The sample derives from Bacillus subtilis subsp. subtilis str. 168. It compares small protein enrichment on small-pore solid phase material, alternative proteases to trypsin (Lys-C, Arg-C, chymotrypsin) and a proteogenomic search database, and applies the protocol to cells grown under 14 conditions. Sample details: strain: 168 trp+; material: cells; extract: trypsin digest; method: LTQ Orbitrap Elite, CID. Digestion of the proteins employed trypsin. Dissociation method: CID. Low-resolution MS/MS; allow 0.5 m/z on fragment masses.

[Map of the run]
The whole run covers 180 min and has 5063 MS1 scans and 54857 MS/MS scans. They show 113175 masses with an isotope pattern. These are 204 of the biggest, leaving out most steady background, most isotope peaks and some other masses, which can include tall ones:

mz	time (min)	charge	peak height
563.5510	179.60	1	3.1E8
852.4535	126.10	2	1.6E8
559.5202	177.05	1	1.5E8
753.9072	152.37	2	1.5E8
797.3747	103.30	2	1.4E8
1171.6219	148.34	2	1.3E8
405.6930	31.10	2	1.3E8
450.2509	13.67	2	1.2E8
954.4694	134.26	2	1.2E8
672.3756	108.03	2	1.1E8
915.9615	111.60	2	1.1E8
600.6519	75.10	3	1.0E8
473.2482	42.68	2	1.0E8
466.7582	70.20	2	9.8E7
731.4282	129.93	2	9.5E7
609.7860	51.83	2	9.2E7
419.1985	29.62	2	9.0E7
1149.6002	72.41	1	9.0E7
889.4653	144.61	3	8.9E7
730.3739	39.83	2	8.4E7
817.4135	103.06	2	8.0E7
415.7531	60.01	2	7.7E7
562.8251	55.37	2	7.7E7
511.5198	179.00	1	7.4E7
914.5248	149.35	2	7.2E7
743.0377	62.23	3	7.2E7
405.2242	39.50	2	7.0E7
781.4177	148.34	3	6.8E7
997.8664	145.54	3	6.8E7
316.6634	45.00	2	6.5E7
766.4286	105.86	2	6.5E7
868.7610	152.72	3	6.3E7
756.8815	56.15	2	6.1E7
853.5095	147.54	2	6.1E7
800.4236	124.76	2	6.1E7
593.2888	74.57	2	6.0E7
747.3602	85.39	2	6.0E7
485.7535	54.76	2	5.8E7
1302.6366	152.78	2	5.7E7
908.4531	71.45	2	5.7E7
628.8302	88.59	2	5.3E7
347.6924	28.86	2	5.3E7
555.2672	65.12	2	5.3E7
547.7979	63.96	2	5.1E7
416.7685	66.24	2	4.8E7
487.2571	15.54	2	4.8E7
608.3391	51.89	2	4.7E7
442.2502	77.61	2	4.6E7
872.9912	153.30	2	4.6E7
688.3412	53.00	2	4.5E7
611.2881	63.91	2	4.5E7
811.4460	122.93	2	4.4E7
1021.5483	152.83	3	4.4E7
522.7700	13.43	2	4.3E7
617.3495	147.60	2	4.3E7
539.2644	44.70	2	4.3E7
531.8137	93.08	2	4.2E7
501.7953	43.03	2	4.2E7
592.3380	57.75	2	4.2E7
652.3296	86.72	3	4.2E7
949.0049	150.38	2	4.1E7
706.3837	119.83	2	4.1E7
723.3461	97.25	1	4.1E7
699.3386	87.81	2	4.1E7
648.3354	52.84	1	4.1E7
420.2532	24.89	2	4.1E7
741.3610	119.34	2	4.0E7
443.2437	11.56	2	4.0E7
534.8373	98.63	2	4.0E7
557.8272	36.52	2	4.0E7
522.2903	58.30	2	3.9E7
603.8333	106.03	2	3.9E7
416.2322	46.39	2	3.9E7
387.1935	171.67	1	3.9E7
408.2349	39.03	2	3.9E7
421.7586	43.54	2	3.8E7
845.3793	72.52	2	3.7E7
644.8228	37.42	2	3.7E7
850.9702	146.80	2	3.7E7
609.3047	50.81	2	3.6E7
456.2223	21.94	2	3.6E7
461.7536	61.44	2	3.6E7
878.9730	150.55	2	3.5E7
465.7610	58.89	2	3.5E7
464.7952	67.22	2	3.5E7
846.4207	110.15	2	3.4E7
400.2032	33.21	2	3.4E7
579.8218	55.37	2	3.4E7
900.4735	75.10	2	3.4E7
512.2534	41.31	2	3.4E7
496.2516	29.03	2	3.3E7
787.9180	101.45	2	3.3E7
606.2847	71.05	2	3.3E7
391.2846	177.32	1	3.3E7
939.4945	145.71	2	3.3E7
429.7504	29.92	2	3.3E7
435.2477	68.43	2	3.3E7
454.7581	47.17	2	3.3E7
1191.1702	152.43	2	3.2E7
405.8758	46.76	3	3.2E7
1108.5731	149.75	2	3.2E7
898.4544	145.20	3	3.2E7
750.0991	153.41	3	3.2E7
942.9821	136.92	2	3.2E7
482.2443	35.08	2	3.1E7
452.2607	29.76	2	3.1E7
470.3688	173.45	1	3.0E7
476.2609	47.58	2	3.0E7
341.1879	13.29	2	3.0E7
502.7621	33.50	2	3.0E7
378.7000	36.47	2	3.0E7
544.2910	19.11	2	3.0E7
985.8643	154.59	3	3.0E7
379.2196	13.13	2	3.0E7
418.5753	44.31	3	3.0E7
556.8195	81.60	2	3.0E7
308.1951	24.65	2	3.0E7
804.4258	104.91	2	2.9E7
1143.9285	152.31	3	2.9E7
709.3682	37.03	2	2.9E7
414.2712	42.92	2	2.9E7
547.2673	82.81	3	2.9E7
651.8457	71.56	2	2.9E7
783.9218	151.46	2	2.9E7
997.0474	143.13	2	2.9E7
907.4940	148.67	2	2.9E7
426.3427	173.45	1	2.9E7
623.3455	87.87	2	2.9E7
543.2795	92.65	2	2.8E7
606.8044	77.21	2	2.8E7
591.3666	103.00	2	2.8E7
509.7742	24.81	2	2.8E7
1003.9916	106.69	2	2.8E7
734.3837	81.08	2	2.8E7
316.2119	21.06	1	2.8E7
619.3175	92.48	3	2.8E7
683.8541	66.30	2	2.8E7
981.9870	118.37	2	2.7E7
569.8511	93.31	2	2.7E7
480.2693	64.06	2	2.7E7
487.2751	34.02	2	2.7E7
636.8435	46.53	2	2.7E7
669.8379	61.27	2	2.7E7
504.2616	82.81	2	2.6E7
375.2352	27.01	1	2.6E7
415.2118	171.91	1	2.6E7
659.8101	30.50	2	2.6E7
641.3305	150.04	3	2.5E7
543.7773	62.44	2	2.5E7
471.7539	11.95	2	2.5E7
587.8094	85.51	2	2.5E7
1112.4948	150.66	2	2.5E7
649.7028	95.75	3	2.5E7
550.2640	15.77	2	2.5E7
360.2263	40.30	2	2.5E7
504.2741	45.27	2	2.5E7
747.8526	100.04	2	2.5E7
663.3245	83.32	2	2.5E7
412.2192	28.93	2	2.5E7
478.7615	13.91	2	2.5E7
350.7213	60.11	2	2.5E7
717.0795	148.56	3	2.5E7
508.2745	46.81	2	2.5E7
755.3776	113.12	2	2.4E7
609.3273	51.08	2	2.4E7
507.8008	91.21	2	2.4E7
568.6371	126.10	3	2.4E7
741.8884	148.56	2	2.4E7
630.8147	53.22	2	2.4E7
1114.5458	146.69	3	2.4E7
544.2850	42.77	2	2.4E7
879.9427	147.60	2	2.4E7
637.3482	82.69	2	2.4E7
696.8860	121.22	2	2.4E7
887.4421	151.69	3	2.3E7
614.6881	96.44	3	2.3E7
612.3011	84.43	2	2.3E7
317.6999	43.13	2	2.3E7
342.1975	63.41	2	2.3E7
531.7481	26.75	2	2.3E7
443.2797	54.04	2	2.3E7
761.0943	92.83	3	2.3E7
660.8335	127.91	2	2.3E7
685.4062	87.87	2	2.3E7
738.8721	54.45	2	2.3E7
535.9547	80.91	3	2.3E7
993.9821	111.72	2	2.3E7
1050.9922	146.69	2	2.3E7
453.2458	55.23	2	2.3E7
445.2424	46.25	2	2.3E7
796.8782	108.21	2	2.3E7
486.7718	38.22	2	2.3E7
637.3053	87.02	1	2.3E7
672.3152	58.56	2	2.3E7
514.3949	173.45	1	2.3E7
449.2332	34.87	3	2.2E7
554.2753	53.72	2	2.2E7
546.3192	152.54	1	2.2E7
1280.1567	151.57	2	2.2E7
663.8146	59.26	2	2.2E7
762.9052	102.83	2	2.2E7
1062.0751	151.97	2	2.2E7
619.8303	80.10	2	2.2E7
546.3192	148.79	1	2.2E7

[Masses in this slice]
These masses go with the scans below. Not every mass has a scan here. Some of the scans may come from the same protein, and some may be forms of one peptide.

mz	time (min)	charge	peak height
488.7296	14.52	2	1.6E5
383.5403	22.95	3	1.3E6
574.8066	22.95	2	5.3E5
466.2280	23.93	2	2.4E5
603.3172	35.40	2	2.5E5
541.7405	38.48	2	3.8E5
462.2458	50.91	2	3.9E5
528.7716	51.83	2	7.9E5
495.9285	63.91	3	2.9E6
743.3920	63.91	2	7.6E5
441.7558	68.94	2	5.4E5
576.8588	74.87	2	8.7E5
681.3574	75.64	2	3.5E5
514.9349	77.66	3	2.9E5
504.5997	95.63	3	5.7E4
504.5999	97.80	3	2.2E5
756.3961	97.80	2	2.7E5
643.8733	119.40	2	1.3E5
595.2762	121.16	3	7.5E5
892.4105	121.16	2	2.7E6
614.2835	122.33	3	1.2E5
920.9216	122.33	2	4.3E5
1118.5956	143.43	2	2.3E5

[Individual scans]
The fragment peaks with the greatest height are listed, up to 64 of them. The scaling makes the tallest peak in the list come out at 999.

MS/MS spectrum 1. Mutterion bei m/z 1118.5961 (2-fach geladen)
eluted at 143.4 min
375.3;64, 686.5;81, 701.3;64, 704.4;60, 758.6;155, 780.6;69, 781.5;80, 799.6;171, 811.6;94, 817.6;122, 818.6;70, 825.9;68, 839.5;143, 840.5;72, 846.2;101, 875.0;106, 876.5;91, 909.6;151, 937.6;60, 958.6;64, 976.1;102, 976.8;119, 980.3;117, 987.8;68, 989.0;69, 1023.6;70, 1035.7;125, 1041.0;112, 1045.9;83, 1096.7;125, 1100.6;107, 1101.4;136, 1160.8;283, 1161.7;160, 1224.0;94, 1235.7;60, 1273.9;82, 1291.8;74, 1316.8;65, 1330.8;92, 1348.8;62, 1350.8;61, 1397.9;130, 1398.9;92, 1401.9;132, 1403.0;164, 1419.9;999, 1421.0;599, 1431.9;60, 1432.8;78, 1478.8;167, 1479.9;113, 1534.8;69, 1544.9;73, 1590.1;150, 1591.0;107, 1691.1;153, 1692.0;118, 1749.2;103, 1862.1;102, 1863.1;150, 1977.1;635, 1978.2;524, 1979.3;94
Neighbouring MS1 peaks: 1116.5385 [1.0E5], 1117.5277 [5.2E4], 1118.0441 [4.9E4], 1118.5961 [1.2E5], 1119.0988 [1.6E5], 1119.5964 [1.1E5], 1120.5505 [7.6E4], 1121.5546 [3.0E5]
Fragment ions: none
Best candidate: no reliable match

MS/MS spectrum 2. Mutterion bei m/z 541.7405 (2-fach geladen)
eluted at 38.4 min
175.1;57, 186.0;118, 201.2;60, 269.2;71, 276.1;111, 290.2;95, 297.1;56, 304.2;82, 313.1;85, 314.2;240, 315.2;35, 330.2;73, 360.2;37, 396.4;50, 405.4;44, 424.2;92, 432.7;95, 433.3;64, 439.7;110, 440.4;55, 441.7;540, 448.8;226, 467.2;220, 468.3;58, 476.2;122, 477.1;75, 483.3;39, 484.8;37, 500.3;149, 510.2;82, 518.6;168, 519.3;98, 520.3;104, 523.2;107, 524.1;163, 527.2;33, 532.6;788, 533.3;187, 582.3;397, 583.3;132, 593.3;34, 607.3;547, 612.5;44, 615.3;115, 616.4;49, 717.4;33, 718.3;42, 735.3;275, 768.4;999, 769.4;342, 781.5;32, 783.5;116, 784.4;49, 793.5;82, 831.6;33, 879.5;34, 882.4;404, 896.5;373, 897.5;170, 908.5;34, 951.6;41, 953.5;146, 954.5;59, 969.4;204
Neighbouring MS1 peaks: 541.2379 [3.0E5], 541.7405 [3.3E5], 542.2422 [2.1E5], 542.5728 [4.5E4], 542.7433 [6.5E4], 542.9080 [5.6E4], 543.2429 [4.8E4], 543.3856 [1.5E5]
Fragment ions:
- y1 +R, 175.1
- y2 +D, 290.2
- y4 +DD, 520.3
- y5 +S, 607.3
- y5(2+), 304.2
- y6 +Q, 735.3
- y7 +F, 882.4
- y7(2+), 441.7
- y8 +S, 969.4
- b2 +IS, 201.2
- b4 +FQ, 476.2
- b7 +SDD, 793.5
- b8 +D, 908.5
- y6-H2O, 717.4
- y6-NH3, 718.3
- b3-H2O, 330.2
- prec-H2O(2+), 532.6
Best candidate: ISFQSDDDR
Probability: 0.99

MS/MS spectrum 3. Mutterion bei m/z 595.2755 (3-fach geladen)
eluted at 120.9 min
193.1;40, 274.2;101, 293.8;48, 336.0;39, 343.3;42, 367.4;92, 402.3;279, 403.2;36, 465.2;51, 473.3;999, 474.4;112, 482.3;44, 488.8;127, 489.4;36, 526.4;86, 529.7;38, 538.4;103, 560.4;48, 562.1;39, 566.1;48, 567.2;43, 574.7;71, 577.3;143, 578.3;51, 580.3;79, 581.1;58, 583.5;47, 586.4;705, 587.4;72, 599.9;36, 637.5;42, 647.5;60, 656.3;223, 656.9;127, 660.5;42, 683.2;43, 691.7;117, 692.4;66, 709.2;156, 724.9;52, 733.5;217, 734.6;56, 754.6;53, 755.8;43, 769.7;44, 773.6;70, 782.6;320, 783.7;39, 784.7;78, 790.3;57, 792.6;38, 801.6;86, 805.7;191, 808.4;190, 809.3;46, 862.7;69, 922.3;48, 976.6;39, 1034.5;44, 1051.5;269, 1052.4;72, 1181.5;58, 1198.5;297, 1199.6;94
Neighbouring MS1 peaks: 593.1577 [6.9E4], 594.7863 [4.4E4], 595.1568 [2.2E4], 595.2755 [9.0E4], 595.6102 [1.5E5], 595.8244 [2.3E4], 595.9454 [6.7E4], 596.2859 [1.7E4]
Fragment ions:
- y2 +VR, 274.2
- y3 +Q, 402.3
- y4 +A, 473.3
- y5 +L, 586.4
- y5(2+), 293.8
- y6 +F, 733.5
- y6(2+), 367.4
- y8 +NE, 976.6
- y8(2+), 488.8
- y9(2+) +V, 538.4
- y11(2+) +DE, 660.5
- y12(2+) +E, 724.9
- y13(2+) +D, 782.6
- b4, 465.2
- b5 +D, 580.3
- b6 +E, 709.2
- b7 +V, 808.4
- b8 +N, 922.3
- b9 +E, 1051.5
- b9(2+), 526.4
- b10 +F, 1198.5
- b10(2+), 599.9
- b11(2+) +L, 656.3
- b12(2+) +A, 691.7
- b14(2+) +QV, 805.7
- b5-H2O, 562.1
- b7-H2O, 790.3
- b10-NH3, 1181.5
- a2, 193.1
- y3 iso1, 403.2
- y4 iso1, 474.4
- y5 iso1, 587.4
- y6 iso1, 734.6
- b7 iso1, 809.3
- b9 iso1, 1052.4
- b10 iso1, 1199.6
Best candidate: GYDEDEVNEFLAQVR
Probability: 0.99

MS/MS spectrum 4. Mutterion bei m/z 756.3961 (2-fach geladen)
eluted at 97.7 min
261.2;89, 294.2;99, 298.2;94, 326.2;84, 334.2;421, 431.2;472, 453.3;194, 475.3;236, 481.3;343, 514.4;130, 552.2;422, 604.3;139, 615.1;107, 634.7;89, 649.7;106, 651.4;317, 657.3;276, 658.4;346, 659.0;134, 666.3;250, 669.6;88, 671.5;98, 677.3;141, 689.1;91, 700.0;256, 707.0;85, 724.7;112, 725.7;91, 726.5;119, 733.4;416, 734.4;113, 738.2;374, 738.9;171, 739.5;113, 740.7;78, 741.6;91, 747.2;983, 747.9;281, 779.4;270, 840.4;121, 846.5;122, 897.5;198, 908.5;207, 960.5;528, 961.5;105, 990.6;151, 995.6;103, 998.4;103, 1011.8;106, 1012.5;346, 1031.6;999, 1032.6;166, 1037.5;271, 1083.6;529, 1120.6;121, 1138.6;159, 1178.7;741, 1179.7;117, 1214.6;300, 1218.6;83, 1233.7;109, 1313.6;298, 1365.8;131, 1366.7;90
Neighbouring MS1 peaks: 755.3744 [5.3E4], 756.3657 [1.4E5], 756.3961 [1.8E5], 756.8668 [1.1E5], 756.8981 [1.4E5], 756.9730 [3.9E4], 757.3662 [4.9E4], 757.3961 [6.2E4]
Fragment ions:
- y2 +NK, 261.2
- y4 +TL, 475.3
- y5 +E, 604.3
- y6 +E, 733.4
- y7 +I, 846.5
- y8 +N, 960.5
- y9 +A, 1031.6
- y10 +F, 1178.7
- y11(2+) +H, 658.4
- b3 +[Delta:H(2)C(2)]-IGH, 334.2
- b4 +F, 481.3
- b5 +A, 552.2
- b6 +N, 666.3
- b7 +I, 779.4
- b8 +E, 908.5
- b9 +E, 1037.5
- b10 +T, 1138.6
- b12 +LN, 1365.8
- b10-H2O, 1120.6
- b11-H2O, 1233.7
- a4, 453.3
- prec-H2O(2+), 747.2
- y6 iso1, 734.4
- y8 iso1, 961.5
- y9 iso1, 1032.6
- y10 iso1, 1179.7
- b12 iso1, 1366.7
Best candidate: [Delta:H(2)C(2)]-IGHFANIEETLNK
Probability: 0.70

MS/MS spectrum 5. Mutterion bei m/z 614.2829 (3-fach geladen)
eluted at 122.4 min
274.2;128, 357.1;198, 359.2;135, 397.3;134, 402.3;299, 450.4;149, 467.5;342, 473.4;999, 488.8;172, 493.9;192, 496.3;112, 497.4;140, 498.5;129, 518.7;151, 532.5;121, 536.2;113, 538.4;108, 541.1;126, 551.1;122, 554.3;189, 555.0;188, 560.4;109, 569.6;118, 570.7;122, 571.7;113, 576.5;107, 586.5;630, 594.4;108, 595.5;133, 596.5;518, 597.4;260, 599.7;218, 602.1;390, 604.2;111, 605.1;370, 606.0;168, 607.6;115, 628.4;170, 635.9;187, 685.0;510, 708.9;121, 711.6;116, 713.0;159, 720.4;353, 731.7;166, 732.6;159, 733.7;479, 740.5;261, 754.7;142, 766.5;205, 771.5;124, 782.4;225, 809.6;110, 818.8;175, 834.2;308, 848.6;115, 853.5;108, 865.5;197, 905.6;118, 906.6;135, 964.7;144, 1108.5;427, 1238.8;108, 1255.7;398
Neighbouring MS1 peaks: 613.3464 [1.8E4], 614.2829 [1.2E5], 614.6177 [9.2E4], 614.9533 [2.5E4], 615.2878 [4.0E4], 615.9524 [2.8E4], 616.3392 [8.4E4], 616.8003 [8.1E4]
Relative to scan 3, this peptide measures about 57.02 Da heavier. Shared peaks include scan 3's y2, y3, y4, y5, y6, y8(2+), y9(2+) and y13(2+). Shifted by that mass, divided by the ion's charge: that scan's b6 to 766.5, b7 to 865.5, b9 to 1108.5, b9(2+) to 555.0, b10 to 1255.7.
Fragment ions:
- y2 +VR, 274.2
- y3 +Q, 402.3
- y4 +A, 473.4
- y5 +L, 586.5
- y6 +F, 733.7
- y8(2+) +NE, 488.8
- y9(2+) +V, 538.4
- y13(2+), 782.4
- b6, 766.5
- b7 +V, 865.5
- b9 +NE, 1108.5
- b9(2+), 555.0
- b10 +F, 1255.7
- b10(2+), 628.4
- b11(2+) +L, 685.0
- b12(2+) +A, 720.4
- b14(2+) +QV, 834.2
- b12-H2O(2+), 711.6
Best candidate: [Carbamidomethyl]-GYDEDEVNEFLAQVR
Probability: 0.60

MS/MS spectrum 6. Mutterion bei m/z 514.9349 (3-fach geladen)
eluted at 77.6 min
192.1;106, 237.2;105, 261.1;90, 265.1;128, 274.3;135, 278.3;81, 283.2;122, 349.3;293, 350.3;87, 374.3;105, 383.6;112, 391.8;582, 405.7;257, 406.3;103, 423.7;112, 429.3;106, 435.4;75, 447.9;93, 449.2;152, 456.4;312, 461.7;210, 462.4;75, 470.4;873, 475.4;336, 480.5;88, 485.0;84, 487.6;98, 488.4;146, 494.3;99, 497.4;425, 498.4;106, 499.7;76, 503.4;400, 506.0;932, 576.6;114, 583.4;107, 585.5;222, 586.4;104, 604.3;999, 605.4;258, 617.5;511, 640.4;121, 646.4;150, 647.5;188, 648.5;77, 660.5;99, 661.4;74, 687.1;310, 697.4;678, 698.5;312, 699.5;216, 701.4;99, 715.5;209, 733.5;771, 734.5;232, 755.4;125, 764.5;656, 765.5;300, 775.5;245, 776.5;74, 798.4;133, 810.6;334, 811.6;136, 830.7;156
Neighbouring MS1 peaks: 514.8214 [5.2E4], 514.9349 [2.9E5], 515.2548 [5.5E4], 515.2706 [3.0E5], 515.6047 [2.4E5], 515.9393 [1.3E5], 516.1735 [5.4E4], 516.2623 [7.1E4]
Fragment ions:
- y2 +NK, 261.1
- y3 +L, 374.3
- y4 +T, 475.4
- y5 +E, 604.3
- y6 +E, 733.5
- y7(2+) +I, 423.7
- y12(2+), 687.1
- b5, 583.4
- b6 +N, 697.4
- b6(2+), 349.3
- b7 +I, 810.6
- b8(2+) +E, 470.4
- b10(2+) +ET, 585.5
- b4-H2O, 494.3
- y5 iso1, 605.4
- b6 iso1, 698.5
- y6 iso1, 734.5
- b7 iso1, 811.6
Best candidate: [Carbamidomethyl]-IGHFANIEETLNK
Probability: 0.40
Other possibilities: IGH[Carbamidomethyl]FANIEETLNK (prob. 0.35)

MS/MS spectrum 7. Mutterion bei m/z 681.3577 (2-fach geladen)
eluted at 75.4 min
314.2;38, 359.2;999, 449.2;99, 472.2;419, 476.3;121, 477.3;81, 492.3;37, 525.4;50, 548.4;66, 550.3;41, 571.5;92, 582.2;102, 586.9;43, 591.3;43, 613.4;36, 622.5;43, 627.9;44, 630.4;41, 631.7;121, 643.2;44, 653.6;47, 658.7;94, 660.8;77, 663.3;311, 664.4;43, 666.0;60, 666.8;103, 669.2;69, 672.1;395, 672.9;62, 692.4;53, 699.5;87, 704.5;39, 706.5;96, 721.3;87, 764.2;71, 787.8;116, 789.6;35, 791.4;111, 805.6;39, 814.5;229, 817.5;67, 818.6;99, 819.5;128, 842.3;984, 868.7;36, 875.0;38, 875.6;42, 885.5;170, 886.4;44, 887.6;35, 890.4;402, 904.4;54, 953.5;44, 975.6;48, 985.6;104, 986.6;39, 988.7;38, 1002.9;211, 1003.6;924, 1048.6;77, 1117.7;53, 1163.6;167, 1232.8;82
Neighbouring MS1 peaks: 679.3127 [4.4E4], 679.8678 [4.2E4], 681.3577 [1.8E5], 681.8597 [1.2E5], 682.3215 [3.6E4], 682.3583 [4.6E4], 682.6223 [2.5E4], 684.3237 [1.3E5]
Fragment ions:
- y3 +PSR, 359.2
- y4 +L, 472.2
- y5 +V, 571.5
- y6 +Q, 699.5
- y7 +D, 814.5
- y8 +A, 885.5
- y9 +Y, 1048.6
- y10 +D, 1163.6
- y10(2+), 582.2
- y11(2+) +V, 631.7
- b3 +VVD, 314.2
- b4 +Y, 477.3
- b5 +A, 548.4
- b6 +D, 663.3
- b7 +Q, 791.4
- b8 +V, 890.4
- b9 +L, 1003.6
- b9-H2O, 985.6
- a4, 449.2
- a9, 975.6
- prec-H2O(2+), 672.1
- b6 iso1, 664.4
- y8 iso1, 886.4
Best candidate: VVDYADQVLPSR
Probability: 0.99

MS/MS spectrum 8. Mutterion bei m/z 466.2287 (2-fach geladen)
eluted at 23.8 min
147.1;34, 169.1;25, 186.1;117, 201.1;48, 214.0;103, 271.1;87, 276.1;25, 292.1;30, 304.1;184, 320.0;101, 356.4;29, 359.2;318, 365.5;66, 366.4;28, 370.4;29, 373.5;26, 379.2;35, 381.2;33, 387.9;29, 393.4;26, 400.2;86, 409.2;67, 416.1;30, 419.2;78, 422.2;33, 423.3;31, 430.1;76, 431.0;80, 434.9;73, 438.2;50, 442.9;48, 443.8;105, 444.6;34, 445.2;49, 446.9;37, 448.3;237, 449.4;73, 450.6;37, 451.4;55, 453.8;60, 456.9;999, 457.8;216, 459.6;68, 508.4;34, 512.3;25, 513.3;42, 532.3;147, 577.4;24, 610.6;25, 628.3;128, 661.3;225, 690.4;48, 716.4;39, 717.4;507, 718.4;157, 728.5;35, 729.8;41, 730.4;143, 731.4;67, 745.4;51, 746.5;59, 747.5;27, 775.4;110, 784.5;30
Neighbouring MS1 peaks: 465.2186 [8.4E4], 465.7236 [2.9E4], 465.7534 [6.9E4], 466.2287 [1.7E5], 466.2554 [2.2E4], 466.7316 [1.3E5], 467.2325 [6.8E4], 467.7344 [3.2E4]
Fragment ions:
- y2 +ER, 304.1
- y3 +D, 419.2
- y4 +L, 532.3
- y5 +E, 661.3
- y6 +N, 775.4
- b2 +[Carbamidomethyl]-VN, 271.1
- b3 +E, 400.2
- b4 +L, 513.3
- b5 +D, 628.3
- prec-H2O(2+), 456.9
Best candidate: [Carbamidomethyl]-VNELDER
Probability: 0.90

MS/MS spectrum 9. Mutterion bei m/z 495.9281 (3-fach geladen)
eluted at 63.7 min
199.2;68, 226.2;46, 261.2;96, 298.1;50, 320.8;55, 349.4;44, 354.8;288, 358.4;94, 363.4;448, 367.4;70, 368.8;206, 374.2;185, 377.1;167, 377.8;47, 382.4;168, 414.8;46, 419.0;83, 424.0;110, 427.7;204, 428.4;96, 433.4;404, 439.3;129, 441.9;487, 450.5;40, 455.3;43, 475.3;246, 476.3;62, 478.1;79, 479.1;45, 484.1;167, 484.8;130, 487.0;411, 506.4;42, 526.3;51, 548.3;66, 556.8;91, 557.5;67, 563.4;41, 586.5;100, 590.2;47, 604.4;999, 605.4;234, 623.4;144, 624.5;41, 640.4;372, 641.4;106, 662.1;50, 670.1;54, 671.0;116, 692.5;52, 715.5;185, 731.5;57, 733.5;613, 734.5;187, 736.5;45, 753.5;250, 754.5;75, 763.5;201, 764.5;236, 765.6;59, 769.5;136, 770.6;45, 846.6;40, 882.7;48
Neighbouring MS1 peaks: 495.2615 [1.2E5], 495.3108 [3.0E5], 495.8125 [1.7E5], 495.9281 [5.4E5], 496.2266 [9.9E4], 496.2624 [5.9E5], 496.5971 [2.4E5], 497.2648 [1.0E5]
Fragment ions:
- y2 +NK, 261.2
- y3 +L, 374.2
- y4 +T, 475.3
- y5 +E, 604.4
- y6 +E, 733.5
- y6(2+), 367.4
- y7 +I, 846.6
- y7(2+), 424.0
- b4, 455.3
- b5 +A, 526.3
- b6 +N, 640.4
- b6(2+), 320.8
- b7 +I, 753.5
- b7(2+), 377.1
- b8 +E, 882.7
- b8(2+), 441.9
- b9(2+) +E, 506.4
- b10(2+) +T, 556.8
- y5-H2O, 586.5
- y6-H2O(2+), 358.4
- b6-NH3, 623.4
- y4 iso1, 476.3
- y5 iso1, 605.4
- b6-NH3 iso1, 624.5
- b6 iso1, 641.4
- y6 iso1, 734.5
- b7 iso1, 754.5
Best candidate: IGHFANIEETLNK
Probability: 0.99

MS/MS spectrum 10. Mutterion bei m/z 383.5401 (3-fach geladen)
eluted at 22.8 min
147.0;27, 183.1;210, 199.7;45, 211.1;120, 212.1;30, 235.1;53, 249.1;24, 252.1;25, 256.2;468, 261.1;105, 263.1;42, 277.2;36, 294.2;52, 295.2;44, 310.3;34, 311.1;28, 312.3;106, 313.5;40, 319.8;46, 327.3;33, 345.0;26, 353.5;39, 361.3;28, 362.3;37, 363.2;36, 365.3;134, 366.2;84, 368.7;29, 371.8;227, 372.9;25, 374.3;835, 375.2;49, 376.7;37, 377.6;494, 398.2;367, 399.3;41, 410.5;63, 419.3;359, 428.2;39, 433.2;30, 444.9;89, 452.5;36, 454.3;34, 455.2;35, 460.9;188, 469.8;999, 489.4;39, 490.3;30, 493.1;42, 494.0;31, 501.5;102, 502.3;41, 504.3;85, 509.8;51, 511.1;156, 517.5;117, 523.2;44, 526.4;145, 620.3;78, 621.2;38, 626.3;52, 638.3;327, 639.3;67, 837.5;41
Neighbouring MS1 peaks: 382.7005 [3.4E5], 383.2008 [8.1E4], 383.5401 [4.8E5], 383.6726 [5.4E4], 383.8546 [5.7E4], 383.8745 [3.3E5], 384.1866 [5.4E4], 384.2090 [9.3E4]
Fragment ions:
- y1 +K, 147.0
- y2 +N, 261.1
- y3 +H, 398.2
- y4(2+) +I, 256.2
- y5 +D, 626.3
- y7 +PN, 837.5
- y7(2+), 419.3
- y8(2+) +T, 469.8
- y9(2+) +L, 526.4
- b2 +PL, 211.1
- b3 +T, 312.3
- b5 +PN, 523.2
- b6 +D, 638.3
- b8(2+) +IH, 444.9
- b9(2+) +N, 501.5
- y8-H2O(2+), 460.9
- y9-H2O(2+), 517.5
- b3-H2O, 294.2
- b6-H2O, 620.3
- a2, 183.1
- prec-H2O(3+), 377.6
- y3 iso1, 399.3
- b6 iso1, 639.3
Best candidate: PLTPNDIHNK
Probability: 0.99

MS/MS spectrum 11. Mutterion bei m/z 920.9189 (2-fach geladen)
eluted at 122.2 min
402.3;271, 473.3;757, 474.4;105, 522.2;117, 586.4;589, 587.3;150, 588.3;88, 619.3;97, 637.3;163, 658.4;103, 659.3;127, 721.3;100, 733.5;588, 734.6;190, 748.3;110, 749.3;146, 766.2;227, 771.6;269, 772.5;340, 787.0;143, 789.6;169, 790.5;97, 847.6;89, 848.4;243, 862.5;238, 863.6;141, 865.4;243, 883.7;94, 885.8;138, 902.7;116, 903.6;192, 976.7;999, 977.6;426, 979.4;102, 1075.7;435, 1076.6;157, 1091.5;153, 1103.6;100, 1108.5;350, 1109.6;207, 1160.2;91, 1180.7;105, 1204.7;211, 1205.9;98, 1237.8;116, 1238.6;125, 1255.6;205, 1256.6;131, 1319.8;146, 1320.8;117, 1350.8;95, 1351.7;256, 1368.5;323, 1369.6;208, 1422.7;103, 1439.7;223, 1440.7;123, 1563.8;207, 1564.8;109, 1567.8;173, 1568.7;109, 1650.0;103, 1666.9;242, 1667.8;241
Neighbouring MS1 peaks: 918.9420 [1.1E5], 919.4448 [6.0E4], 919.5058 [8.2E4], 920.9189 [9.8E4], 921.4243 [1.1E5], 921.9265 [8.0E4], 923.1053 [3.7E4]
Against scan 3, this peptide measures about 57.02 Da heavier. Shared peaks include scan 3's y3, y4, y5, y6 and y8. Moved by the same mass: scan 3's b4 to 522.2, b5 to 637.3, b6 to 766.2, b7 to 865.4, b8 to 979.4.
Fragment ions:
- y3 +QVR, 402.3
- y4 +A, 473.3
- y5 +L, 586.4
- y6 +F, 733.5
- y7 +E, 862.5
- y8 +N, 976.7
- y9 +V, 1075.7
- y10 +E, 1204.7
- y11 +D, 1319.8
- y13 +DE, 1563.8
- b4, 522.2
- b5 +D, 637.3
- b6 +E, 766.2
- b7 +V, 865.4
- b8 +N, 979.4
- b9 +E, 1108.5
- b10 +F, 1255.6
- b11 +L, 1368.5
- b12 +A, 1439.7
- b13 +Q, 1567.8
- b14 +V, 1666.9
- b5-H2O, 619.3
- b6-H2O, 748.3
- b9-NH3, 1091.5
- b10-NH3, 1238.6
- b11-NH3, 1351.7
- b12-NH3, 1422.7
- y4 iso1, 474.4
- y5 iso1, 587.3
- y6 iso1, 734.6
- y7 iso1, 863.6
- y8 iso1, 977.6
- y9 iso1, 1076.6
- b9 iso1, 1109.6
- y10 iso1, 1205.9
- b10 iso1, 1256.6
- y11 iso1, 1320.8
- b11 iso1, 1369.6
- b12 iso1, 1440.7
- y13 iso1, 1564.8
- b13 iso1, 1568.7
- b14 iso1, 1667.8
Best candidate: [Carbamidomethyl]-GYDEDEVNEFLAQVR
Probability: 0.60

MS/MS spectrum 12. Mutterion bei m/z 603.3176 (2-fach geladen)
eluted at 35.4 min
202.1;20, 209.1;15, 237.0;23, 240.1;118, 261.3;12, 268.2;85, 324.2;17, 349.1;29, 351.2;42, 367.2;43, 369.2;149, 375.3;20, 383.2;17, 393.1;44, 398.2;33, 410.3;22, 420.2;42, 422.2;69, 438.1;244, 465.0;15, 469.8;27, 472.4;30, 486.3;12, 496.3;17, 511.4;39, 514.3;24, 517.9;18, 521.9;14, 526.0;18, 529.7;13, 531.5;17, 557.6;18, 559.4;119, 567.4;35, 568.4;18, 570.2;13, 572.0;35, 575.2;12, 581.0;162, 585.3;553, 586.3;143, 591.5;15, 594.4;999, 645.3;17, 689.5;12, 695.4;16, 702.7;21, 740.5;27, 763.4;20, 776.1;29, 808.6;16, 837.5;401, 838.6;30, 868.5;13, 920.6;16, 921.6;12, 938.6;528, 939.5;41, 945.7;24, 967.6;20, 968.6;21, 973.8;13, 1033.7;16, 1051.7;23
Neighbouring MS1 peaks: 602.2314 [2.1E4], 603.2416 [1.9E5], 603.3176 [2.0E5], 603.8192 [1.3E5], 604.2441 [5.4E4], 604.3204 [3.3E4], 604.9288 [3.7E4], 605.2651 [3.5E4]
Relative to scan 10, the neutral mass is about 57.02 Da heavier. The peaks in common include scan 10's y3, y7 and y8(2+). Shifted by that mass: scan 10's b2 to 268.2, b3 to 369.2.
Fragment ions:
- y3 +HNK, 398.2
- y4 +I, 511.4
- y6 +ND, 740.5
- y7 +P, 837.5
- y8 +T, 938.6
- y8(2+), 469.8
- y9 +L, 1051.7
- b2 +[Carbamidomethyl]-PL, 268.2
- b3 +T, 369.2
- y7-H2O(2+), 410.3
- b3-H2O, 351.2
- a2, 240.1
- prec-H2O(2+), 594.4
- y7 iso1, 838.6
- y8 iso1, 939.5
Best candidate: [Carbamidomethyl]-PLTPNDIHNK
Probability: 0.75

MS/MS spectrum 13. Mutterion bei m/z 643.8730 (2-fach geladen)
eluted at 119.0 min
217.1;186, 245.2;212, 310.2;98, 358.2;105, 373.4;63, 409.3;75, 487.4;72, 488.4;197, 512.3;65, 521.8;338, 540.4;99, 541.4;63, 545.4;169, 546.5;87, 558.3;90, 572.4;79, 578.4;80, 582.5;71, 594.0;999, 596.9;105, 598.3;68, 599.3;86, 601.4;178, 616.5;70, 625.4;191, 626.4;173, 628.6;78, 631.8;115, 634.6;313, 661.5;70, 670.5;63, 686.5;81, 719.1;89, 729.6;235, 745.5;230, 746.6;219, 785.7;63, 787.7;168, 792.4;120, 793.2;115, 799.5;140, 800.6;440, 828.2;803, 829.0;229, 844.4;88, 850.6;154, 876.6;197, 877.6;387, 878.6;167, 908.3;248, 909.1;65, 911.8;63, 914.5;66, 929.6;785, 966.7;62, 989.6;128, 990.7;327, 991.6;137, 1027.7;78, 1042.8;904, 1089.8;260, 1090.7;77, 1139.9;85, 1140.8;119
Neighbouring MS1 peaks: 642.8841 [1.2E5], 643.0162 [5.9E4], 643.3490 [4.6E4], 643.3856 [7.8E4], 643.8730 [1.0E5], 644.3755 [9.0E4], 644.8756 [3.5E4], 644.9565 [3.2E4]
Fragment ions:
- y3 +LLK, 373.4
- y4 +D, 488.4
- y5 +L, 601.4
- y6 +Q, 729.6
- y7 +A, 800.6
- y8 +E, 929.6
- y9 +I, 1042.8
- y9(2+), 521.8
- y10(2+) +L, 578.4
- b2 +ML, 245.2
- b3 +I, 358.2
- b4 +E, 487.4
- b5 +A, 558.3
- b6 +Q, 686.5
- b7 +L, 799.5
- b8 +D, 914.5
- b9 +L, 1027.7
- b10 +L, 1140.8
- b5-H2O, 540.4
- a2, 217.1
- prec-H2O(2+), 634.6
Best candidate: MLIEAQLDLLK
Probability: 0.99

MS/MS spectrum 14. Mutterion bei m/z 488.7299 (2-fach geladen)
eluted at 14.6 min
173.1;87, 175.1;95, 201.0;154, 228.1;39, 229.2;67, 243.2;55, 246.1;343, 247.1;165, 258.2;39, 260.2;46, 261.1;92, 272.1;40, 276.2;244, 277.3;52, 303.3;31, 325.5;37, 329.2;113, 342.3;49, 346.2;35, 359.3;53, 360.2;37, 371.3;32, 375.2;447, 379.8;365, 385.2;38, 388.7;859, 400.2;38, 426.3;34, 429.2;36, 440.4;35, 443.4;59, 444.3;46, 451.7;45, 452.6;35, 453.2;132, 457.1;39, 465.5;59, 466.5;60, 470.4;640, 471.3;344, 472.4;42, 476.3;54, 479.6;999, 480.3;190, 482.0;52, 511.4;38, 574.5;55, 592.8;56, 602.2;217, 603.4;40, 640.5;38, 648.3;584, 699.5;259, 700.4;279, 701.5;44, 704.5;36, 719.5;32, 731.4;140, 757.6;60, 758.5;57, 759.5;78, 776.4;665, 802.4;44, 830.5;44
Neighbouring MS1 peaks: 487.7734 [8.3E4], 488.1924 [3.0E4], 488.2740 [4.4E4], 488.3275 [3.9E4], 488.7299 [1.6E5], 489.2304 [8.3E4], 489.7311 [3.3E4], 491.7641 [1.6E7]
Fragment ions:
- y1 +R, 175.1
- y2 +A, 246.1
- y3 +E, 375.2
- y5 +C[Carbamidomethyl]I, 648.3
- y6 +Q, 776.4
- y6(2+), 388.7
- y7(2+) +E, 453.2
- b2 +AE, 201.0
- b3 +Q, 329.2
- b5 +C[Carbamidomethyl]I, 602.2
- b6 +E, 731.4
- b7 +A, 802.4
- y2-H2O, 228.1
- y2-NH3, 229.2
- y6-NH3, 759.5
- a2, 173.1
- prec-H2O(2+), 479.6
- b5 iso1, 603.4
Best candidate: AEQC[Carbamidomethyl]IEAR
Probability: 0.85

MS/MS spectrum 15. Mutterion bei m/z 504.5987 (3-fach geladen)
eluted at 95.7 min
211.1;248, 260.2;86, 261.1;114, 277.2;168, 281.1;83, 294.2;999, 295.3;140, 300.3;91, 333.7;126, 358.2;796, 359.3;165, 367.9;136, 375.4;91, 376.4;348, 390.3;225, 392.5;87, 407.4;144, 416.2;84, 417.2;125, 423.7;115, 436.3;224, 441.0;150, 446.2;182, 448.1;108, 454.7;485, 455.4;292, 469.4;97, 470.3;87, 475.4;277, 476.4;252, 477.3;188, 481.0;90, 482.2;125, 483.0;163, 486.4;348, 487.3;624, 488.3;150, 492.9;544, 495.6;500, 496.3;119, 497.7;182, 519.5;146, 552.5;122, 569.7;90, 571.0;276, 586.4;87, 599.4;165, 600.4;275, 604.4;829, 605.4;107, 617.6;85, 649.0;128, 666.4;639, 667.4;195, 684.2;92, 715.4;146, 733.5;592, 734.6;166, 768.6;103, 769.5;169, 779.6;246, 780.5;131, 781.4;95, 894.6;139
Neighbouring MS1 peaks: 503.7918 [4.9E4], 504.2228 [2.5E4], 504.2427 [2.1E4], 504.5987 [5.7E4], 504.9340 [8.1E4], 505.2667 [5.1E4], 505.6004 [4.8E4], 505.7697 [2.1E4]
Fragment ions:
- y2 +NK, 261.1
- y4 +TL, 475.4
- y5 +E, 604.4
- y6 +E, 733.5
- y7(2+) +I, 423.7
- y8(2+) +N, 481.0
- b6, 666.4
- b6(2+), 333.7
- b7 +I, 779.6
- b7(2+), 390.3
- b8(2+) +E, 454.7
- b9(2+) +E, 519.5
- y5-H2O, 586.4
- y5 iso1, 605.4
- b6 iso1, 667.4
- y6 iso1, 734.6
- b7 iso1, 780.5
Best candidate: [Delta:H(2)C(2)]-IGHFANIEETLNK
Probability: 0.45

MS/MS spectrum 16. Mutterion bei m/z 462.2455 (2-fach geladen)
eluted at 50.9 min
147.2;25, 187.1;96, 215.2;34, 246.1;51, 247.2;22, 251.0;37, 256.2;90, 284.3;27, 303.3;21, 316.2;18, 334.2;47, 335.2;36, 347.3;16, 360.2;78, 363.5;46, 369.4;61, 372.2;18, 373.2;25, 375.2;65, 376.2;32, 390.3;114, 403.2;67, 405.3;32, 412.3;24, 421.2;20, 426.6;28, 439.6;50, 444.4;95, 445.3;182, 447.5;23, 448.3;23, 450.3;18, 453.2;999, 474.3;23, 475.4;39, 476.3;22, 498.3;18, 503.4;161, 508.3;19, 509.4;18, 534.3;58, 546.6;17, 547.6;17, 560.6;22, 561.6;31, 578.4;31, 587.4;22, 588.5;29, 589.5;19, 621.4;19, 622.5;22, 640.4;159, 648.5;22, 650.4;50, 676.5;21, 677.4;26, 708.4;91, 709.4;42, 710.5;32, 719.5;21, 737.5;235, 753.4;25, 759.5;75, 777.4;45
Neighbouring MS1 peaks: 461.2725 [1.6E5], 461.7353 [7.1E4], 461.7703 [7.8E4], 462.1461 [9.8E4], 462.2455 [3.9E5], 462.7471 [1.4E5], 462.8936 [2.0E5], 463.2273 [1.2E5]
Fragment ions:
- y1 +K, 147.2
- y3 +GV, 303.3
- y4 +S, 390.3
- y5 +I, 503.4
- y6 +F, 650.4
- y7 +S, 737.5
- b2 +AD, 187.1
- b4 +SF, 421.2
- b5 +I, 534.3
- b6 +S, 621.4
- b8 +GV, 777.4
- b3-H2O, 256.2
- b4-H2O, 403.2
- b8-H2O, 759.5
- prec-H2O(2+), 453.2
Best candidate: ADSFISGVK
Probability: 0.99

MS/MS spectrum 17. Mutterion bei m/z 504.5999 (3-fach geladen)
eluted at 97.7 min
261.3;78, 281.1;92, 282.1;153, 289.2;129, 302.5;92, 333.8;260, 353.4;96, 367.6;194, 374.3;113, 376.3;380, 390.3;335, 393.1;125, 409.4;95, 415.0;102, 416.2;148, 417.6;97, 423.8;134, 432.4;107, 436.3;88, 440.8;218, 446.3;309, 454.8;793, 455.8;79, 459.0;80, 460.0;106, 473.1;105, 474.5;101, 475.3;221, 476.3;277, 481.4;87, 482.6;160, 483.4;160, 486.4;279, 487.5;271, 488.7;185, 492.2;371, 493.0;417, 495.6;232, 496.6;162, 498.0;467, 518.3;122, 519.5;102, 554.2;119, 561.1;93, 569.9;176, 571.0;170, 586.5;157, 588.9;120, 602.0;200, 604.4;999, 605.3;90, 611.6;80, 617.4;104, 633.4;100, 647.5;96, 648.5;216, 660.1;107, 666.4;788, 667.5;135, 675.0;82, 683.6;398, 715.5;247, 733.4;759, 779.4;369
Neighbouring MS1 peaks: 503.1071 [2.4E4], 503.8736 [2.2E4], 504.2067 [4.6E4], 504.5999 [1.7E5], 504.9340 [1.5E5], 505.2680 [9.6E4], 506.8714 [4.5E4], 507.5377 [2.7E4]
Relative to scan 9, this peptide measures about 26.02 Da heavier. The peaks in common include scan 9's y2, y3, y4, y5, y6 and y7(2+). Shifted by that mass, divided by the ion's charge: scan 9's b6 to 666.4, b6(2+) to 333.8, b7 to 779.4, b7(2+) to 390.3, b8(2+) to 454.8.
Fragment ions:
- y2 +NK, 261.3
- y3 +L, 374.3
- y4 +T, 475.3
- y5 +E, 604.4
- y6 +E, 733.4
- y7(2+) +I, 423.8
- b6, 666.4
- b6(2+), 333.8
- b7 +I, 779.4
- b7(2+), 390.3
- b8(2+) +E, 454.8
- b10(2+) +ET, 569.9
- b12(2+) +LN, 683.6
- y5 iso1, 605.3
- b6 iso1, 667.5
Best candidate: [Delta:H(2)C(2)]-IGHFANIEETLNK
Probability: 0.75

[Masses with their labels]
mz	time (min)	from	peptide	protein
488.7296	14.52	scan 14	AEQC[Carbamidomethyl]IEAR	tyrA
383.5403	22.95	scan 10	PLTPNDIHNK	divIVA
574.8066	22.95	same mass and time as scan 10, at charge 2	PLTPNDIHNK	divIVA
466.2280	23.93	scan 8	[Carbamidomethyl]-VNELDER	divIVA
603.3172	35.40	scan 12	[Carbamidomethyl]-PLTPNDIHNK (uncertain)	divIVA, if the peptide is right
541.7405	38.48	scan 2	ISFQSDDDR	tyrA
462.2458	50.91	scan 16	ADSFISGVK	tyrA
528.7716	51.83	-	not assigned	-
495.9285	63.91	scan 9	IGHFANIEETLNK	divIVA
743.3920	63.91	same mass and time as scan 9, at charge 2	IGHFANIEETLNK	divIVA
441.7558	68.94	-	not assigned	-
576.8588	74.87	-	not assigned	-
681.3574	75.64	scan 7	VVDYADQVLPSR	tyrA
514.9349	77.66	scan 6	[Carbamidomethyl]-IGHFANIEETLNK (only a guess)	divIVA, if the peptide is right
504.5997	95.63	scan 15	[Delta:H(2)C(2)]-IGHFANIEETLNK (only a guess)	divIVA, if the peptide is right
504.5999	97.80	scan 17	[Delta:H(2)C(2)]-IGHFANIEETLNK (uncertain)	divIVA, if the peptide is right
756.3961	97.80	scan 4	[Delta:H(2)C(2)]-IGHFANIEETLNK (uncertain)	divIVA, if the peptide is right
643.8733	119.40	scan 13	MLIEAQLDLLK	divIVA
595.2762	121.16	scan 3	GYDEDEVNEFLAQVR	divIVA
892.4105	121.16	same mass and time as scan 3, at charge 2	GYDEDEVNEFLAQVR	divIVA
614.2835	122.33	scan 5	[Carbamidomethyl]-GYDEDEVNEFLAQVR (uncertain)	divIVA, if the peptide is right
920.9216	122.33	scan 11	[Carbamidomethyl]-GYDEDEVNEFLAQVR (uncertain)	divIVA, if the peptide is right
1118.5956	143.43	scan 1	not assigned	-

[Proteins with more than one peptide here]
- Scans 2, 7, 14 and 16: 4 peptides of Prephenate dehydrogenase (tyrA, P20692). These scans cover residues 56-64, 106-117, 344-352 and 355-362 of its 371 residues.
- Scans 3, 8, 9, 10 and 13: 5 peptides of Septum site-determining protein DivIVA (divIVA, P71021). These scans cover residues 2-11, 19-33, 50-69 and 134-144 of its 164 residues. Scans 4, 5, 6, 11, 12, 15 and 17 may belong here too.